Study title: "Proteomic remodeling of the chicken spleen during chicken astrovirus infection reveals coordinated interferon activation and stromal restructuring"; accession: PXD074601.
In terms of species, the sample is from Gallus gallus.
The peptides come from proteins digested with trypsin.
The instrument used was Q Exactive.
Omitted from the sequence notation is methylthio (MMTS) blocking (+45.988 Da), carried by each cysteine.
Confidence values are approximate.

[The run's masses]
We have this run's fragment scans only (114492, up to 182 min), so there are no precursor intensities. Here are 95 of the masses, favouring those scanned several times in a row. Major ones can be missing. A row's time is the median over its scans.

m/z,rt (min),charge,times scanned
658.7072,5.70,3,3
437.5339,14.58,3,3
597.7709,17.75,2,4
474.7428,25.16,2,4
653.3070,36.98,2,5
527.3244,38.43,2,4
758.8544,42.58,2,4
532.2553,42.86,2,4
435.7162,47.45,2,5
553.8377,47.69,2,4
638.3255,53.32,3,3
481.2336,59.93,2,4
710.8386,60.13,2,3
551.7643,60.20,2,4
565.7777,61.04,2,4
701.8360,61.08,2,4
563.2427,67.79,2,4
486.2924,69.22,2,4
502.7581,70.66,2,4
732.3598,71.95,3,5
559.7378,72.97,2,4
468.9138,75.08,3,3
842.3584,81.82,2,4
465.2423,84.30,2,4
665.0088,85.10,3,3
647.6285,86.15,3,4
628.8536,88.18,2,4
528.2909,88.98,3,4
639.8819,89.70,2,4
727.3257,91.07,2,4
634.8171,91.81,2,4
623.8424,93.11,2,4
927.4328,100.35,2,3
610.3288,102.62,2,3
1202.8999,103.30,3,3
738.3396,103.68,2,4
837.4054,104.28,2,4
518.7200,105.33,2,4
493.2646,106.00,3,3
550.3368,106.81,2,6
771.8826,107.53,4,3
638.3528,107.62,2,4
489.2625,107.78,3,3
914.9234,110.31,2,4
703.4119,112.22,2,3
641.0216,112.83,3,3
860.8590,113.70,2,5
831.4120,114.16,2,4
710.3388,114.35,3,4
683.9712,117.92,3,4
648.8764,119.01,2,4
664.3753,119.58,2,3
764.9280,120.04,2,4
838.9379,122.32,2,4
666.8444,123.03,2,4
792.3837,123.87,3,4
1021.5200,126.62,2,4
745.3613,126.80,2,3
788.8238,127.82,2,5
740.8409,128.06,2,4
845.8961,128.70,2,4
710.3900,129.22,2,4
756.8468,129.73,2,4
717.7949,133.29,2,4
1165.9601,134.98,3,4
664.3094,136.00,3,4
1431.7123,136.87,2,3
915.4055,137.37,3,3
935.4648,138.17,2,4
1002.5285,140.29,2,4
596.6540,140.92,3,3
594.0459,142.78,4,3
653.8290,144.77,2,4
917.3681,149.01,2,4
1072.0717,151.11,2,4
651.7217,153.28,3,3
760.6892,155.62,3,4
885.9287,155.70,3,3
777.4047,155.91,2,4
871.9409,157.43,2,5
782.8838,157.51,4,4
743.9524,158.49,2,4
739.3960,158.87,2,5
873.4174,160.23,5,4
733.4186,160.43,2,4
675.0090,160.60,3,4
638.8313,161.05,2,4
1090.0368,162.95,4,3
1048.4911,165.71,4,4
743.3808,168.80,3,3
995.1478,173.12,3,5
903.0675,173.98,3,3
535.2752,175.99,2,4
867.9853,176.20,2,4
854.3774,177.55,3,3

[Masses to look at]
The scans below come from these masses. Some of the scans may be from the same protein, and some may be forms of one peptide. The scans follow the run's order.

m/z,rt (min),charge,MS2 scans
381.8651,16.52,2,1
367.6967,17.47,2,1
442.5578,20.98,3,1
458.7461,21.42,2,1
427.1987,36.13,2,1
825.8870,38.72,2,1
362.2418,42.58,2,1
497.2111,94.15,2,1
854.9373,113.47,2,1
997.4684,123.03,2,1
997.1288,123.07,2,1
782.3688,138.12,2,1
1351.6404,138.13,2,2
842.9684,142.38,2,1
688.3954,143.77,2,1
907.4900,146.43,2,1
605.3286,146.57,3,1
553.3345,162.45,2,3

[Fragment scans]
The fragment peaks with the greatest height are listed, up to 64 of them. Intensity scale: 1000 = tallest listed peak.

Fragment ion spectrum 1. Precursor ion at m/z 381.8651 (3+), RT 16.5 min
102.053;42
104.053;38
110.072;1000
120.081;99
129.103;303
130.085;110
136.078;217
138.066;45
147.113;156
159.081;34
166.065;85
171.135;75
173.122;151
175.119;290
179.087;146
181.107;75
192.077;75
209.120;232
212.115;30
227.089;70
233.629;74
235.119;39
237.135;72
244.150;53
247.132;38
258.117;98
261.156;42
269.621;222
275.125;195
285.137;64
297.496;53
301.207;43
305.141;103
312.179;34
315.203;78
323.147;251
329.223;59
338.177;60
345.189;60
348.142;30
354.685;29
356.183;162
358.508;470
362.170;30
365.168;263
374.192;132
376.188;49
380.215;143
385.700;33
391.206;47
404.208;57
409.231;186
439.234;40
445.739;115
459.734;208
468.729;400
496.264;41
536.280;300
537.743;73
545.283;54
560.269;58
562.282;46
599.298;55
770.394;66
Interpretation: HHVPQHFNK
Confidence: 99%
Fragment assignments:
- immonium H, 110.072
- immonium F, 120.081
- y1-H2O, 129.103
- y1-NH3, 130.085
- b2(2+), 138.066
- y1, 147.113
- a2, 247.132
- y2, 261.156
- b2, 275.125
- b3-H2O, 356.183
- b3, 374.192
- precursor-NH3(3+), 376.188
- y6(2+), 385.700
- y4, 545.283
- b5, 599.298
- y6, 770.394

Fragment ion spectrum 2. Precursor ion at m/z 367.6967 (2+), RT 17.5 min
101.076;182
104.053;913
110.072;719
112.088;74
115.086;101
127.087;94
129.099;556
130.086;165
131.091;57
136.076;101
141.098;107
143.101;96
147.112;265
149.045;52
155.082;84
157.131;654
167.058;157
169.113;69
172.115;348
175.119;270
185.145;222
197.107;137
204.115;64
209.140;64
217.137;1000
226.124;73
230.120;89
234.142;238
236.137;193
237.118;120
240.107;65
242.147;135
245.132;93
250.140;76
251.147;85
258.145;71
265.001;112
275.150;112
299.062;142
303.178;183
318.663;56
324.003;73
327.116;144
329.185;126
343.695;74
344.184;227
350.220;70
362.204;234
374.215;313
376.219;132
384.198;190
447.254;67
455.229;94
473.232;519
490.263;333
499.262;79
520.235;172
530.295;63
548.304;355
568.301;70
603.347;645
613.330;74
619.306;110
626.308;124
Interpretation: IMNAASK
Confidence: 70%
Also possible: MNLAASK - 15%
The fragments do not clearly separate these candidates.
Fragment assignments (first sequence):
- immonium M, 104.053
- y1-NH3, 130.086
- y1, 147.112
- a2, 217.137
- y2, 234.142
- y5-NH3(2+), 237.118
- b2, 245.132
- y4, 376.219
- y5-NH3, 473.232
- y5, 490.263

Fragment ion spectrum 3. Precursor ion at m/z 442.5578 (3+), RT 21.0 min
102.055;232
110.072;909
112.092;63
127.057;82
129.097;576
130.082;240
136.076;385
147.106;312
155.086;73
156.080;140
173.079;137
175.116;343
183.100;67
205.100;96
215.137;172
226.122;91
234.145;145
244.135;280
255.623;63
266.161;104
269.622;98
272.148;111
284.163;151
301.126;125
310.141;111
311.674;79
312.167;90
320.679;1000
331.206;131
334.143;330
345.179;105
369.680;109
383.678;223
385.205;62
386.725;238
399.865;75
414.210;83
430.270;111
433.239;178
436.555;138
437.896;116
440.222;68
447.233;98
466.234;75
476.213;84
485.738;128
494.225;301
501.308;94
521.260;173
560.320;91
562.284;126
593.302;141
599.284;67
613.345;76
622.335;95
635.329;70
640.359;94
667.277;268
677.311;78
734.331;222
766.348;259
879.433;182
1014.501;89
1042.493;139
Interpretation: HRDEEVIYHK
Confidence: 99%
Fragment assignments:
- immonium E, 102.055
- immonium H, 110.072
- immonium Y, 136.076
- b3(2+), 205.100
- y2-H2O, 266.161
- b4(2+), 269.622
- y4-NH3(2+), 272.148
- b5(2+), 334.143
- b6(2+), 383.678
- precursor-H2O(3+), 436.555
- b7(2+), 440.222
- y3, 447.233
- y4, 560.320
- b5, 667.277
- b6, 766.348
- b7, 879.433
- a8, 1014.501
- b8, 1042.493

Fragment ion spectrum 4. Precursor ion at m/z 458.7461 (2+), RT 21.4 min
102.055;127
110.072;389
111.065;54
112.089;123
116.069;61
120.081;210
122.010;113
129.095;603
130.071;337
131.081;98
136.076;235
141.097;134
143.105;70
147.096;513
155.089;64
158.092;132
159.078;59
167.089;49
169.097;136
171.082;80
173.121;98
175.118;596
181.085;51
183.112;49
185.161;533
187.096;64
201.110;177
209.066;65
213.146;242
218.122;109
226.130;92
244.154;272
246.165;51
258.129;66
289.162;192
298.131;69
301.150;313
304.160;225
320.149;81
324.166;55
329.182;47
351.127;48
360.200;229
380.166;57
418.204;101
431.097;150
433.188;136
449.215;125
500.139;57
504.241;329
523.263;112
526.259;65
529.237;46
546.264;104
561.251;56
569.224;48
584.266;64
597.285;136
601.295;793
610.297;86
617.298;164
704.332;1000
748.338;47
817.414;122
Interpretation: VLSAQEGGR
Confidence: 99%
Fragment assignments:
- immonium E, 102.055
- y1-NH3, 158.092
- y1, 175.118
- y3, 289.162
- y4, 418.204
- y5-NH3, 529.237
- y5, 546.264
- y6, 617.298
- y7, 704.332
- y8, 817.414

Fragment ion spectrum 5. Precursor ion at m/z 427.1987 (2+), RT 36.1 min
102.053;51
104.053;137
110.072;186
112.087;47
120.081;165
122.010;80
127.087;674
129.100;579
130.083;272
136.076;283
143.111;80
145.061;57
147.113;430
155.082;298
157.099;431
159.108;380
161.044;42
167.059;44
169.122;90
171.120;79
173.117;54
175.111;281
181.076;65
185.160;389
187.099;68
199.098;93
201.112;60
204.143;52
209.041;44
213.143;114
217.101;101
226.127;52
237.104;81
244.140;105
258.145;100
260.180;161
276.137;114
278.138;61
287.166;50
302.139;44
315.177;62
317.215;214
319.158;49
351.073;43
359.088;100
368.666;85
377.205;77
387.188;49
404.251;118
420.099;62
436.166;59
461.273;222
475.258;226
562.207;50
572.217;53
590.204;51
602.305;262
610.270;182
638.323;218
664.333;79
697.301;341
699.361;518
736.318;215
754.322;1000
Interpretation: VGSCGSGLK
Confidence: 99%
Fragment assignments:
- a2, 129.100
- y1, 147.113
- b2, 157.099
- int(SGL), 258.145
- y3, 317.215
- y4, 404.251
- y5, 461.273
- y6, 610.270
- y7, 697.301
- y8-H2O, 736.318
- y8, 754.322

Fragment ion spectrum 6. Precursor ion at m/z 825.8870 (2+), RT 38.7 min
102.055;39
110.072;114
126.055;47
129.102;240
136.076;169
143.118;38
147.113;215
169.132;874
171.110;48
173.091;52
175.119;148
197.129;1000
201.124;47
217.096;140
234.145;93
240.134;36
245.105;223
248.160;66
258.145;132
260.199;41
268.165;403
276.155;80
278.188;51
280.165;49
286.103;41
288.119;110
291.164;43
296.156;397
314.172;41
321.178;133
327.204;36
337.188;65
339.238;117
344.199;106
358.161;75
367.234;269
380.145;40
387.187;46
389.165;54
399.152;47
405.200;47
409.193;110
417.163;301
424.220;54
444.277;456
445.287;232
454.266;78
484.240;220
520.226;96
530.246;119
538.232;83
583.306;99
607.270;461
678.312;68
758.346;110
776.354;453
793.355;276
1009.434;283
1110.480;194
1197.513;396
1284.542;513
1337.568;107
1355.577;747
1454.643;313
Interpretation: VPVASSTTDSVSDEEK
Confidence: 99%
Fragment assignments:
- immonium E, 102.055
- y1-H2O, 129.102
- y1, 147.113
- a2, 169.132
- b2, 197.129
- y2-H2O, 258.145
- int(PVA), 268.165
- y2, 276.155
- b3-H2O, 278.188
- a4, 339.238
- b4, 367.234
- y3-H2O, 387.187
- int(DSVS), 389.165
- y3, 405.200
- b5, 454.266
- y4, 520.226
- y15(2+), 776.354
- y7, 793.355
- y9, 1009.434
- y10, 1110.480
- y11, 1197.513
- y12, 1284.542
- y13-H2O, 1337.568
- y13, 1355.577
- y14, 1454.643

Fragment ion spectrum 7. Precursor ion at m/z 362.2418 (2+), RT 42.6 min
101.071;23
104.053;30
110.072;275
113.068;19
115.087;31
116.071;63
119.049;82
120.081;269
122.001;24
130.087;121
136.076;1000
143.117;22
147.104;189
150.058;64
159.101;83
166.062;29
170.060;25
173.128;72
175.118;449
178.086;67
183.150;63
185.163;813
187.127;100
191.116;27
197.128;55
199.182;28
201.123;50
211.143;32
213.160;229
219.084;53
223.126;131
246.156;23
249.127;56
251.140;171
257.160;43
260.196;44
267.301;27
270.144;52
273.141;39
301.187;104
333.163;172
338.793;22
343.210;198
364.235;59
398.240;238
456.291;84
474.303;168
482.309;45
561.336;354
Interpretation: VLLPPGK
Confidence: 80%
Fragment assignments:
- y1-NH3, 130.087
- a2, 185.163
- b2, 213.160
- y3, 301.187
- y4, 398.240

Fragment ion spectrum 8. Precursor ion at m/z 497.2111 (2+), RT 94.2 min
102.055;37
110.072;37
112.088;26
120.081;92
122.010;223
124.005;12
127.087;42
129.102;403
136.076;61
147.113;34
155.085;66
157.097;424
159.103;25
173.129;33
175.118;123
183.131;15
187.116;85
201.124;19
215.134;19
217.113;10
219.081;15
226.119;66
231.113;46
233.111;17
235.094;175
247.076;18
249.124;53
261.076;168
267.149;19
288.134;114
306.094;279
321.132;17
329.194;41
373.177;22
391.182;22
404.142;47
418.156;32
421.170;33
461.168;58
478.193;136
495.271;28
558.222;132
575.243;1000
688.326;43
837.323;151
Interpretation: GVCIPGPCR
Confidence: 99%
Fragment assignments:
- immonium R-NH3, 112.088
- a2, 129.102
- b2, 157.097
- y1, 175.118
- b3, 306.094
- y3-NH3, 404.142
- y3, 421.170
- y4-NH3, 461.168
- y4, 478.193
- y5-NH3, 558.222
- y5, 575.243
- y6, 688.326
- y7, 837.323

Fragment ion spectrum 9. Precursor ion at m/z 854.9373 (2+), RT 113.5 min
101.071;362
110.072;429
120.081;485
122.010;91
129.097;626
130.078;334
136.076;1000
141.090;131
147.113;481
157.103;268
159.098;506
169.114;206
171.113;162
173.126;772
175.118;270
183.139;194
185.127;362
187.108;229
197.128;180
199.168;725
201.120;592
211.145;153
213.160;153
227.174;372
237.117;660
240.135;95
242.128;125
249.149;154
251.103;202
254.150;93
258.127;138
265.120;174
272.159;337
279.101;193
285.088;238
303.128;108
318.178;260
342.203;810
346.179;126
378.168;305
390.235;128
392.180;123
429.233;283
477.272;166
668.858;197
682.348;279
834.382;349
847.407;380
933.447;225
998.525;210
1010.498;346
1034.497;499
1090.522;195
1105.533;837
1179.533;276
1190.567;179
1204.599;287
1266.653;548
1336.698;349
Interpretation: LLDYVATVEDEAATAK
Confidence: 99%
Fragment assignments:
- immonium Y, 136.076
- y1, 147.113
- y2-NH3, 201.120
- b2, 227.174
- int(VAT-H2O), 254.150
- int(VAT), 272.159
- b3, 342.203
- int(DYV), 378.168
- y4, 390.235
- int(LDY), 392.180
- y8, 834.382
- y9, 933.447
- y10, 1034.497
- y11, 1105.533
- y12, 1204.599

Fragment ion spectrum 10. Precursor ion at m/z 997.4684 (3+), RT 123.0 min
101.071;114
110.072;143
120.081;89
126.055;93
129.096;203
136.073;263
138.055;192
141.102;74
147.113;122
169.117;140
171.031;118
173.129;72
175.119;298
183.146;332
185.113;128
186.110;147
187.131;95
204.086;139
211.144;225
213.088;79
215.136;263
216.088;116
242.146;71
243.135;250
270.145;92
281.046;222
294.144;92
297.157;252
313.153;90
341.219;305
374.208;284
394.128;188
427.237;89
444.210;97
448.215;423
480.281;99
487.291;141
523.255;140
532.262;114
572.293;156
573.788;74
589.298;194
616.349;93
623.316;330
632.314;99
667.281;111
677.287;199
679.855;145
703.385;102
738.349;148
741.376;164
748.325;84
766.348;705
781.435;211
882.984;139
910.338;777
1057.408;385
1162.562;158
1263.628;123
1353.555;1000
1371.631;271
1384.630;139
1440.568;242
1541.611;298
Interpretation: GEHTQNVPLSVTLATSPAQFPCTDGTDR isolated at M+2
Confidence: 90%
Fragment assignments:
- immonium Q, 101.071
- immonium H, 110.072
- immonium F, 120.081
- y1, 175.119
- b4-H2O(2+), 204.086
- int(PL), 211.144
- int(PAQ), 297.157
- y4, 448.215
- b10-H2O(2+), 523.255
- b10(2+), 532.262
- b12-H2O(2+), 623.316
- b12(2+), 632.314
- b6, 667.281
- y12(2+), 677.287
- b13-H2O(2+), 679.855
- a7, 738.349
- b7-H2O, 748.325
- b7, 766.348
- y8, 910.338
- y9, 1057.408
- b12, 1263.628
- y12, 1353.555
- y13, 1440.568
- y14, 1541.611

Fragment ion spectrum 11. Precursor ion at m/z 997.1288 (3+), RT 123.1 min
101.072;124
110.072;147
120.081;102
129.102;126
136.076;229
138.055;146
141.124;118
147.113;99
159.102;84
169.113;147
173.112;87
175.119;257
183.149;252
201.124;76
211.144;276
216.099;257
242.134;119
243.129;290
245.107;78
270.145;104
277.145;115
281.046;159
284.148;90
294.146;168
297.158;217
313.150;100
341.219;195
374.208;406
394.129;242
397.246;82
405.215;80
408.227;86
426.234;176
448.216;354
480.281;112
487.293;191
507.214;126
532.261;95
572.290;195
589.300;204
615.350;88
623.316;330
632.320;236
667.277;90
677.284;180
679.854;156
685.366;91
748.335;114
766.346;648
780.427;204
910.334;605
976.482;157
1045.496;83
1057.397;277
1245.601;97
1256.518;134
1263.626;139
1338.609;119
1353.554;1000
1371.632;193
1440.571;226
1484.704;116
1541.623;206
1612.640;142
Interpretation: GEHTQNVPLSVTLATSPAQFPCTDGTDR isolated at M+1
Confidence: 90%
Fragment assignments:
- immonium Q, 101.072
- immonium H, 110.072
- immonium F, 120.081
- y1, 175.119
- int(PL-CO), 183.149
- int(LS), 201.124
- int(PL), 211.144
- y4-NH3(2+), 216.099
- int(VPLS), 397.246
- y4, 448.216
- b10(2+), 532.261
- b12-H2O(2+), 623.316
- b12(2+), 632.320
- b6, 667.277
- y12(2+), 677.284
- b13-H2O(2+), 679.854
- b7-H2O, 748.335
- b7, 766.346
- y8, 910.334
- b9, 976.482
- b10-H2O, 1045.496
- y9, 1057.397
- b12-H2O, 1245.601
- y11, 1256.518
- b12, 1263.626
- y12, 1353.554
- y13, 1440.571
- y14, 1541.623

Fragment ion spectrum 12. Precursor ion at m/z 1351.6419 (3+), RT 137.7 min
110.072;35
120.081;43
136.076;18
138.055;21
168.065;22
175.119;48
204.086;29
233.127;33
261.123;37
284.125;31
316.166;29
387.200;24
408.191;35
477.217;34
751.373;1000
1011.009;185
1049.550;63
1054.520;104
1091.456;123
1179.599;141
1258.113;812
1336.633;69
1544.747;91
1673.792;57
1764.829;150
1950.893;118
Interpretation: not identified

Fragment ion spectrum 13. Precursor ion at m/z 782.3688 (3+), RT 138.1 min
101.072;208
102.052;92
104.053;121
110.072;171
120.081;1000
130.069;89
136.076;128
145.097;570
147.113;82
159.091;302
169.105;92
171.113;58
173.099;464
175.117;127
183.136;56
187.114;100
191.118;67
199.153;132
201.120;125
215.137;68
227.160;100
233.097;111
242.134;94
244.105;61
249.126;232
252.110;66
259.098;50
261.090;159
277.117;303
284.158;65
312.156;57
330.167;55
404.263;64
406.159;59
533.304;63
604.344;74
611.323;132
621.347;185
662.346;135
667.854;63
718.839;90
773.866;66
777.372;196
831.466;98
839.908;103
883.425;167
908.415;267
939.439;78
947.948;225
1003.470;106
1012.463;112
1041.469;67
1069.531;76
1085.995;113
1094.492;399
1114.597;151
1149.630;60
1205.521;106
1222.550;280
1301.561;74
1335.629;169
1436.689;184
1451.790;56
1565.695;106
Interpretation: TAFEESLETLQWMDEETRK isolated at M+2
Confidence: 99%
Fragment assignments:
- immonium Q, 101.072
- immonium M, 104.053
- immonium F, 120.081
- a2, 145.097
- y1, 147.113
- immonium W, 159.091
- int(TL), 215.137
- int(FE), 277.117
- int(ESL-H2O), 312.156
- int(ESL), 330.167
- y3, 404.263
- int(FEE), 406.159
- y4, 533.304
- y5, 662.346
- y11(2+), 718.839
- y6, 777.372
- y13(2+), 839.908
- y14(2+), 883.425
- y7, 908.415
- y15-NH3(2+), 939.439
- y15(2+), 947.948
- y16-H2O(2+), 1003.470
- y16(2+), 1012.463
- y17(2+), 1085.995
- y8, 1094.492
- y9-NH3, 1205.521
- y9, 1222.550
- y10, 1335.629
- y11, 1436.689

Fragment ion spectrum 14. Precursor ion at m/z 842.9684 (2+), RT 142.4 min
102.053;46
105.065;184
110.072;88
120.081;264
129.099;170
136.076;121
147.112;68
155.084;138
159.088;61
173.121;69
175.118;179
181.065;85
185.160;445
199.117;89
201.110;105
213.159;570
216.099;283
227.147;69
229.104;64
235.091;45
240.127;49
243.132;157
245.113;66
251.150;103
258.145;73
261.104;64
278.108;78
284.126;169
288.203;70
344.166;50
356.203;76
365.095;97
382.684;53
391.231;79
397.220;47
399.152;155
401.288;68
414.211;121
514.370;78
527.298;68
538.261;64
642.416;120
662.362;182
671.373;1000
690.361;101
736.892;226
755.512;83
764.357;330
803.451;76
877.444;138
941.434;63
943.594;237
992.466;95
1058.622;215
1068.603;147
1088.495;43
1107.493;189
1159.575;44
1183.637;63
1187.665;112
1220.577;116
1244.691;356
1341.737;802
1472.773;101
Interpretation: LVMPGEDTSLQLLLR
Confidence: 99%
Fragment assignments:
- y1, 175.118
- b2, 213.159
- int(PGE), 284.126
- y2, 288.203
- int(PGED), 399.152
- y3, 401.288
- y4, 514.370
- y12-H2O(2+), 662.362
- y12(2+), 671.373
- y13(2+), 736.892
- y6, 755.512
- y8, 943.594
- y9, 1058.622
- y10, 1187.665
- y11, 1244.691
- y12, 1341.737
- y13, 1472.773

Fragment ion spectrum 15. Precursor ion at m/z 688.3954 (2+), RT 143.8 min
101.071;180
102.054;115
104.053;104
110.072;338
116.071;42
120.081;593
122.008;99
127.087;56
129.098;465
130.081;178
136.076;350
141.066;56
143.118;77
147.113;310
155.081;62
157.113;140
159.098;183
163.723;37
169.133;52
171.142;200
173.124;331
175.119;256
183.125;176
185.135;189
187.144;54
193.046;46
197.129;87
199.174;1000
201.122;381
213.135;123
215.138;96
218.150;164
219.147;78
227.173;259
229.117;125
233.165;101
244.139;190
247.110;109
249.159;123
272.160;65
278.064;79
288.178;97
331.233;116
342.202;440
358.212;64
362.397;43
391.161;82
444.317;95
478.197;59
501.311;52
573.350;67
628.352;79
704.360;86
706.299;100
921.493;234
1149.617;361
Interpretation: ILDLSNFEILAK
Confidence: 99%
Fragment assignments:
- immonium E, 102.054
- immonium F, 120.081
- y1, 147.113
- y2-NH3, 201.122
- y2, 218.150
- b2, 227.173
- y3, 331.233
- b3, 342.202
- int(NFE), 391.161
- y4, 444.317
- y5, 573.350
- y8, 921.493
- y10, 1149.617

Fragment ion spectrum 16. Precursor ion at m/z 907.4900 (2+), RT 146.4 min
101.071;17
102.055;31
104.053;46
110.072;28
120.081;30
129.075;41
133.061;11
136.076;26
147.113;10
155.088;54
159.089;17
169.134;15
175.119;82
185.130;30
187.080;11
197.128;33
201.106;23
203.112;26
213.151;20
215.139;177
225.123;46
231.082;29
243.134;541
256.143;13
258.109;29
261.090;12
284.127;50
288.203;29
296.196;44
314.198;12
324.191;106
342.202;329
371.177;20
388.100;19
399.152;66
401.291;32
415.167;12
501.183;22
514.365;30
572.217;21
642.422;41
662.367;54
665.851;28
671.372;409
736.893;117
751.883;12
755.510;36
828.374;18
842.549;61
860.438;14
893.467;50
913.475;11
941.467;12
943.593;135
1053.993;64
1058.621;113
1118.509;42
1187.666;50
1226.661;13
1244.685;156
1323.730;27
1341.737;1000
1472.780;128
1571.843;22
Compared with scan 14, the neutral mass is about 129.04 Da heavier. Recurring here: that scan's y8, y9, y10, y11, y12, y12(2+), y13 and y13(2+). Shifted by that mass: scan 14's b2 to 342.202 (b3 here).
Interpretation: ELVMPGEDTSLQLLLR
Confidence: 99%
Fragment assignments:
- immonium Q, 101.071
- a1, 102.055
- immonium M, 104.053
- y1, 175.119
- a2, 215.139
- b2-H2O, 225.123
- b2, 243.134
- int(PGE), 284.127
- y2, 288.203
- b3-H2O, 324.191
- b3, 342.202
- int(PGED), 399.152
- y3, 401.291
- int(MPGE), 415.167
- y12-H2O(2+), 662.367
- y12(2+), 671.372
- y13(2+), 736.893
- y6, 755.510
- y7, 842.549
- y8, 943.593
- y9, 1058.621
- y10, 1187.666
- y11, 1244.685
- y12-H2O, 1323.730
- y12, 1341.737
- y13, 1472.780
- y14, 1571.843

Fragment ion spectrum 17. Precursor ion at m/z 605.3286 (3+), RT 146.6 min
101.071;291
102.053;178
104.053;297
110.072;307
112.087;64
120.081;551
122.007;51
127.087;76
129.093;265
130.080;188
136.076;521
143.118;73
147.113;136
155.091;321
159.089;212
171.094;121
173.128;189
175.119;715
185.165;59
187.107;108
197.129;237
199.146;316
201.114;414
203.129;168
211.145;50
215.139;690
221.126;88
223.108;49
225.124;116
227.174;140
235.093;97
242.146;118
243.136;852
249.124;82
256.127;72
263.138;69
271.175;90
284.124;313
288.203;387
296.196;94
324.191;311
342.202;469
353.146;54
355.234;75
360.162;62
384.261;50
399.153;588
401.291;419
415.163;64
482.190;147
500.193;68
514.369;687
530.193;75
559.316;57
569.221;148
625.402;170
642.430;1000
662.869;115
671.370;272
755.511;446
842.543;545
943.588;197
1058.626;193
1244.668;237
The same neutral mass as scan 16, at another charge and at about the same time. Recurring here: that scan's y2, y3, y6, y7, y8, y9, y11 and y12(2+).
Interpretation: ELVMPGEDTSLQLLLR
Confidence: 99%
Fragment assignments:
- immonium Q, 101.071
- a1, 102.053
- immonium M, 104.053
- immonium R-NH3, 112.087
- y1, 175.119
- a2, 215.139
- b2-H2O, 225.124
- int(LL), 227.174
- b2, 243.136
- y2-NH3, 271.175
- int(PGE), 284.124
- y2, 288.203
- b3-H2O, 324.191
- b3, 342.202
- int(LQL), 355.234
- y3-NH3, 384.261
- int(PGED), 399.153
- y3, 401.291
- int(MPGE), 415.163
- y4, 514.369
- y5-NH3, 625.402
- y5, 642.430
- y12-NH3(2+), 662.869
- y12(2+), 671.370
- y6, 755.511
- y7, 842.543
- y8, 943.588
- y9, 1058.626
- y11, 1244.668

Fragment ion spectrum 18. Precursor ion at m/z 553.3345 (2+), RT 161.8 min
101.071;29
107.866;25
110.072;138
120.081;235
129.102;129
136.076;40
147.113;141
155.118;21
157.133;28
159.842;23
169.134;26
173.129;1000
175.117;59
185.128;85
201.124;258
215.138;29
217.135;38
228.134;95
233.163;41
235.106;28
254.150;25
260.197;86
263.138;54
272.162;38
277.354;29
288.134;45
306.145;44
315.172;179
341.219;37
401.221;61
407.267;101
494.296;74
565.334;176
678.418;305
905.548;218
Interpretation: SLNILASFLK
Confidence: 99%
Fragment assignments:
- immonium F, 120.081
- y1-H2O, 129.102
- y1, 147.113
- int(LA-CO), 157.133
- a2, 173.129
- int(LA), 185.128
- b2, 201.124
- int(LN), 228.134
- int(SF), 235.106
- int(LAS-H2O), 254.150
- y2, 260.197
- int(LAS), 272.162
- int(ASF-H2O), 288.134
- int(ASF), 306.145
- int(LNI), 341.219
- y3, 407.267
- y4, 494.296
- y5, 565.334
- y6, 678.418
- y8, 905.548

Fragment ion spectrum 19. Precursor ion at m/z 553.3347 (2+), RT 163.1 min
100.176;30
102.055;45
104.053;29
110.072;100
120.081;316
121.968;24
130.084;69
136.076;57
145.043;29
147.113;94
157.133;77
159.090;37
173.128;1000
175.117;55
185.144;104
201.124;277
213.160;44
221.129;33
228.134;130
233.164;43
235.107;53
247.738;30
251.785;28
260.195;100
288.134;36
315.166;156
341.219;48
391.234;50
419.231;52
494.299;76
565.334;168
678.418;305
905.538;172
The same precursor as scan 18. Recurring here: scan 18's b2, y1, y2, y4, y5, y6 and y8.
Interpretation: SLNILASFLK
Confidence: 99%
Fragment assignments:
- immonium F, 120.081
- y1-NH3, 130.084
- y1, 147.113
- a2, 173.128
- b2, 201.124
- int(LN), 228.134
- int(SF), 235.107
- y2, 260.195
- b3, 315.166
- int(LNI), 341.219
- int(LASF), 419.231
- y4, 494.299
- y5, 565.334
- y6, 678.418
- y8, 905.538

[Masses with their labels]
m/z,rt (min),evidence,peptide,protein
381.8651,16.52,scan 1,HHVPQHFNK,BIRC6
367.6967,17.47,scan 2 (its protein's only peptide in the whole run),IMNAASK (uncertain),"CEP152, if the peptide is right (rests on one peptide)"
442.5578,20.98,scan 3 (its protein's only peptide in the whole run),HRDEEVIYHK,ECE1 (rests on one peptide)
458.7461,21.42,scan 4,VLSAQEGGR,TUFM
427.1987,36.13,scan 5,VGSCGSGLK,GAL6
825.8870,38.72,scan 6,VPVASSTTDSVSDEEK,BIRC6
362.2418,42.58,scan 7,VLLPPGK (uncertain),"TUFM, if the peptide is right"
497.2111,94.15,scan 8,GVCIPGPCR,GAL6
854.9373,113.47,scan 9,LLDYVATVEDEAATAK,BIRC6
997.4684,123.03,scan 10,GEHTQNVPLSVTLATSPAQFPCTDGTDR isolated at M+2,BIRC6
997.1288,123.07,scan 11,GEHTQNVPLSVTLATSPAQFPCTDGTDR isolated at M+1,BIRC6
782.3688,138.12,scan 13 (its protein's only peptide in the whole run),TAFEESLETLQWMDEETRK isolated at M+2,ECE1 (rests on one peptide)
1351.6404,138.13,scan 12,unlabelled,-
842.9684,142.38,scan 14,LVMPGEDTSLQLLLR,TUFM
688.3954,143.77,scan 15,ILDLSNFEILAK,BIRC6
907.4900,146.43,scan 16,ELVMPGEDTSLQLLLR,TUFM
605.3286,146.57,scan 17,ELVMPGEDTSLQLLLR,TUFM
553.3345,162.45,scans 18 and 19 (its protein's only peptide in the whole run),SLNILASFLK,ERP29 (rests on one peptide)

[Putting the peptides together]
- Scans 1, 6, 9, 10, 11 and 15: 5 peptides of Dual E2 ubiquitin-conjugating enzyme/E3 ubiquitin-protein ligase BIRC6 (BIRC6, A0A8V0XP61). These scans cover residues 105-132, 657-668, 1938-1953, 2713-2728 and 3436-3444 of its 4626 residues.
- Scans 3 and 13: 2 peptides of Endothelin-converting enzyme 1 (ECE1, A0A8V0ZHS1). These scans cover residues 319-328 and 468-486 of its 799 residues.
- Scans 4, 14, 16 and 17: 3 peptides of Elongation factor Tu (TUFM, A0A1X9WEL5). These scans cover residues 339-347 and 377-392 of its 433 residues. Scan 7 may belong here too.
- Scans 5 and 8: 2 peptides of Gallinacin-6 (GAL6, Q6QLR3). These scans cover residues 36-44 and 50-58 of its 67 residues.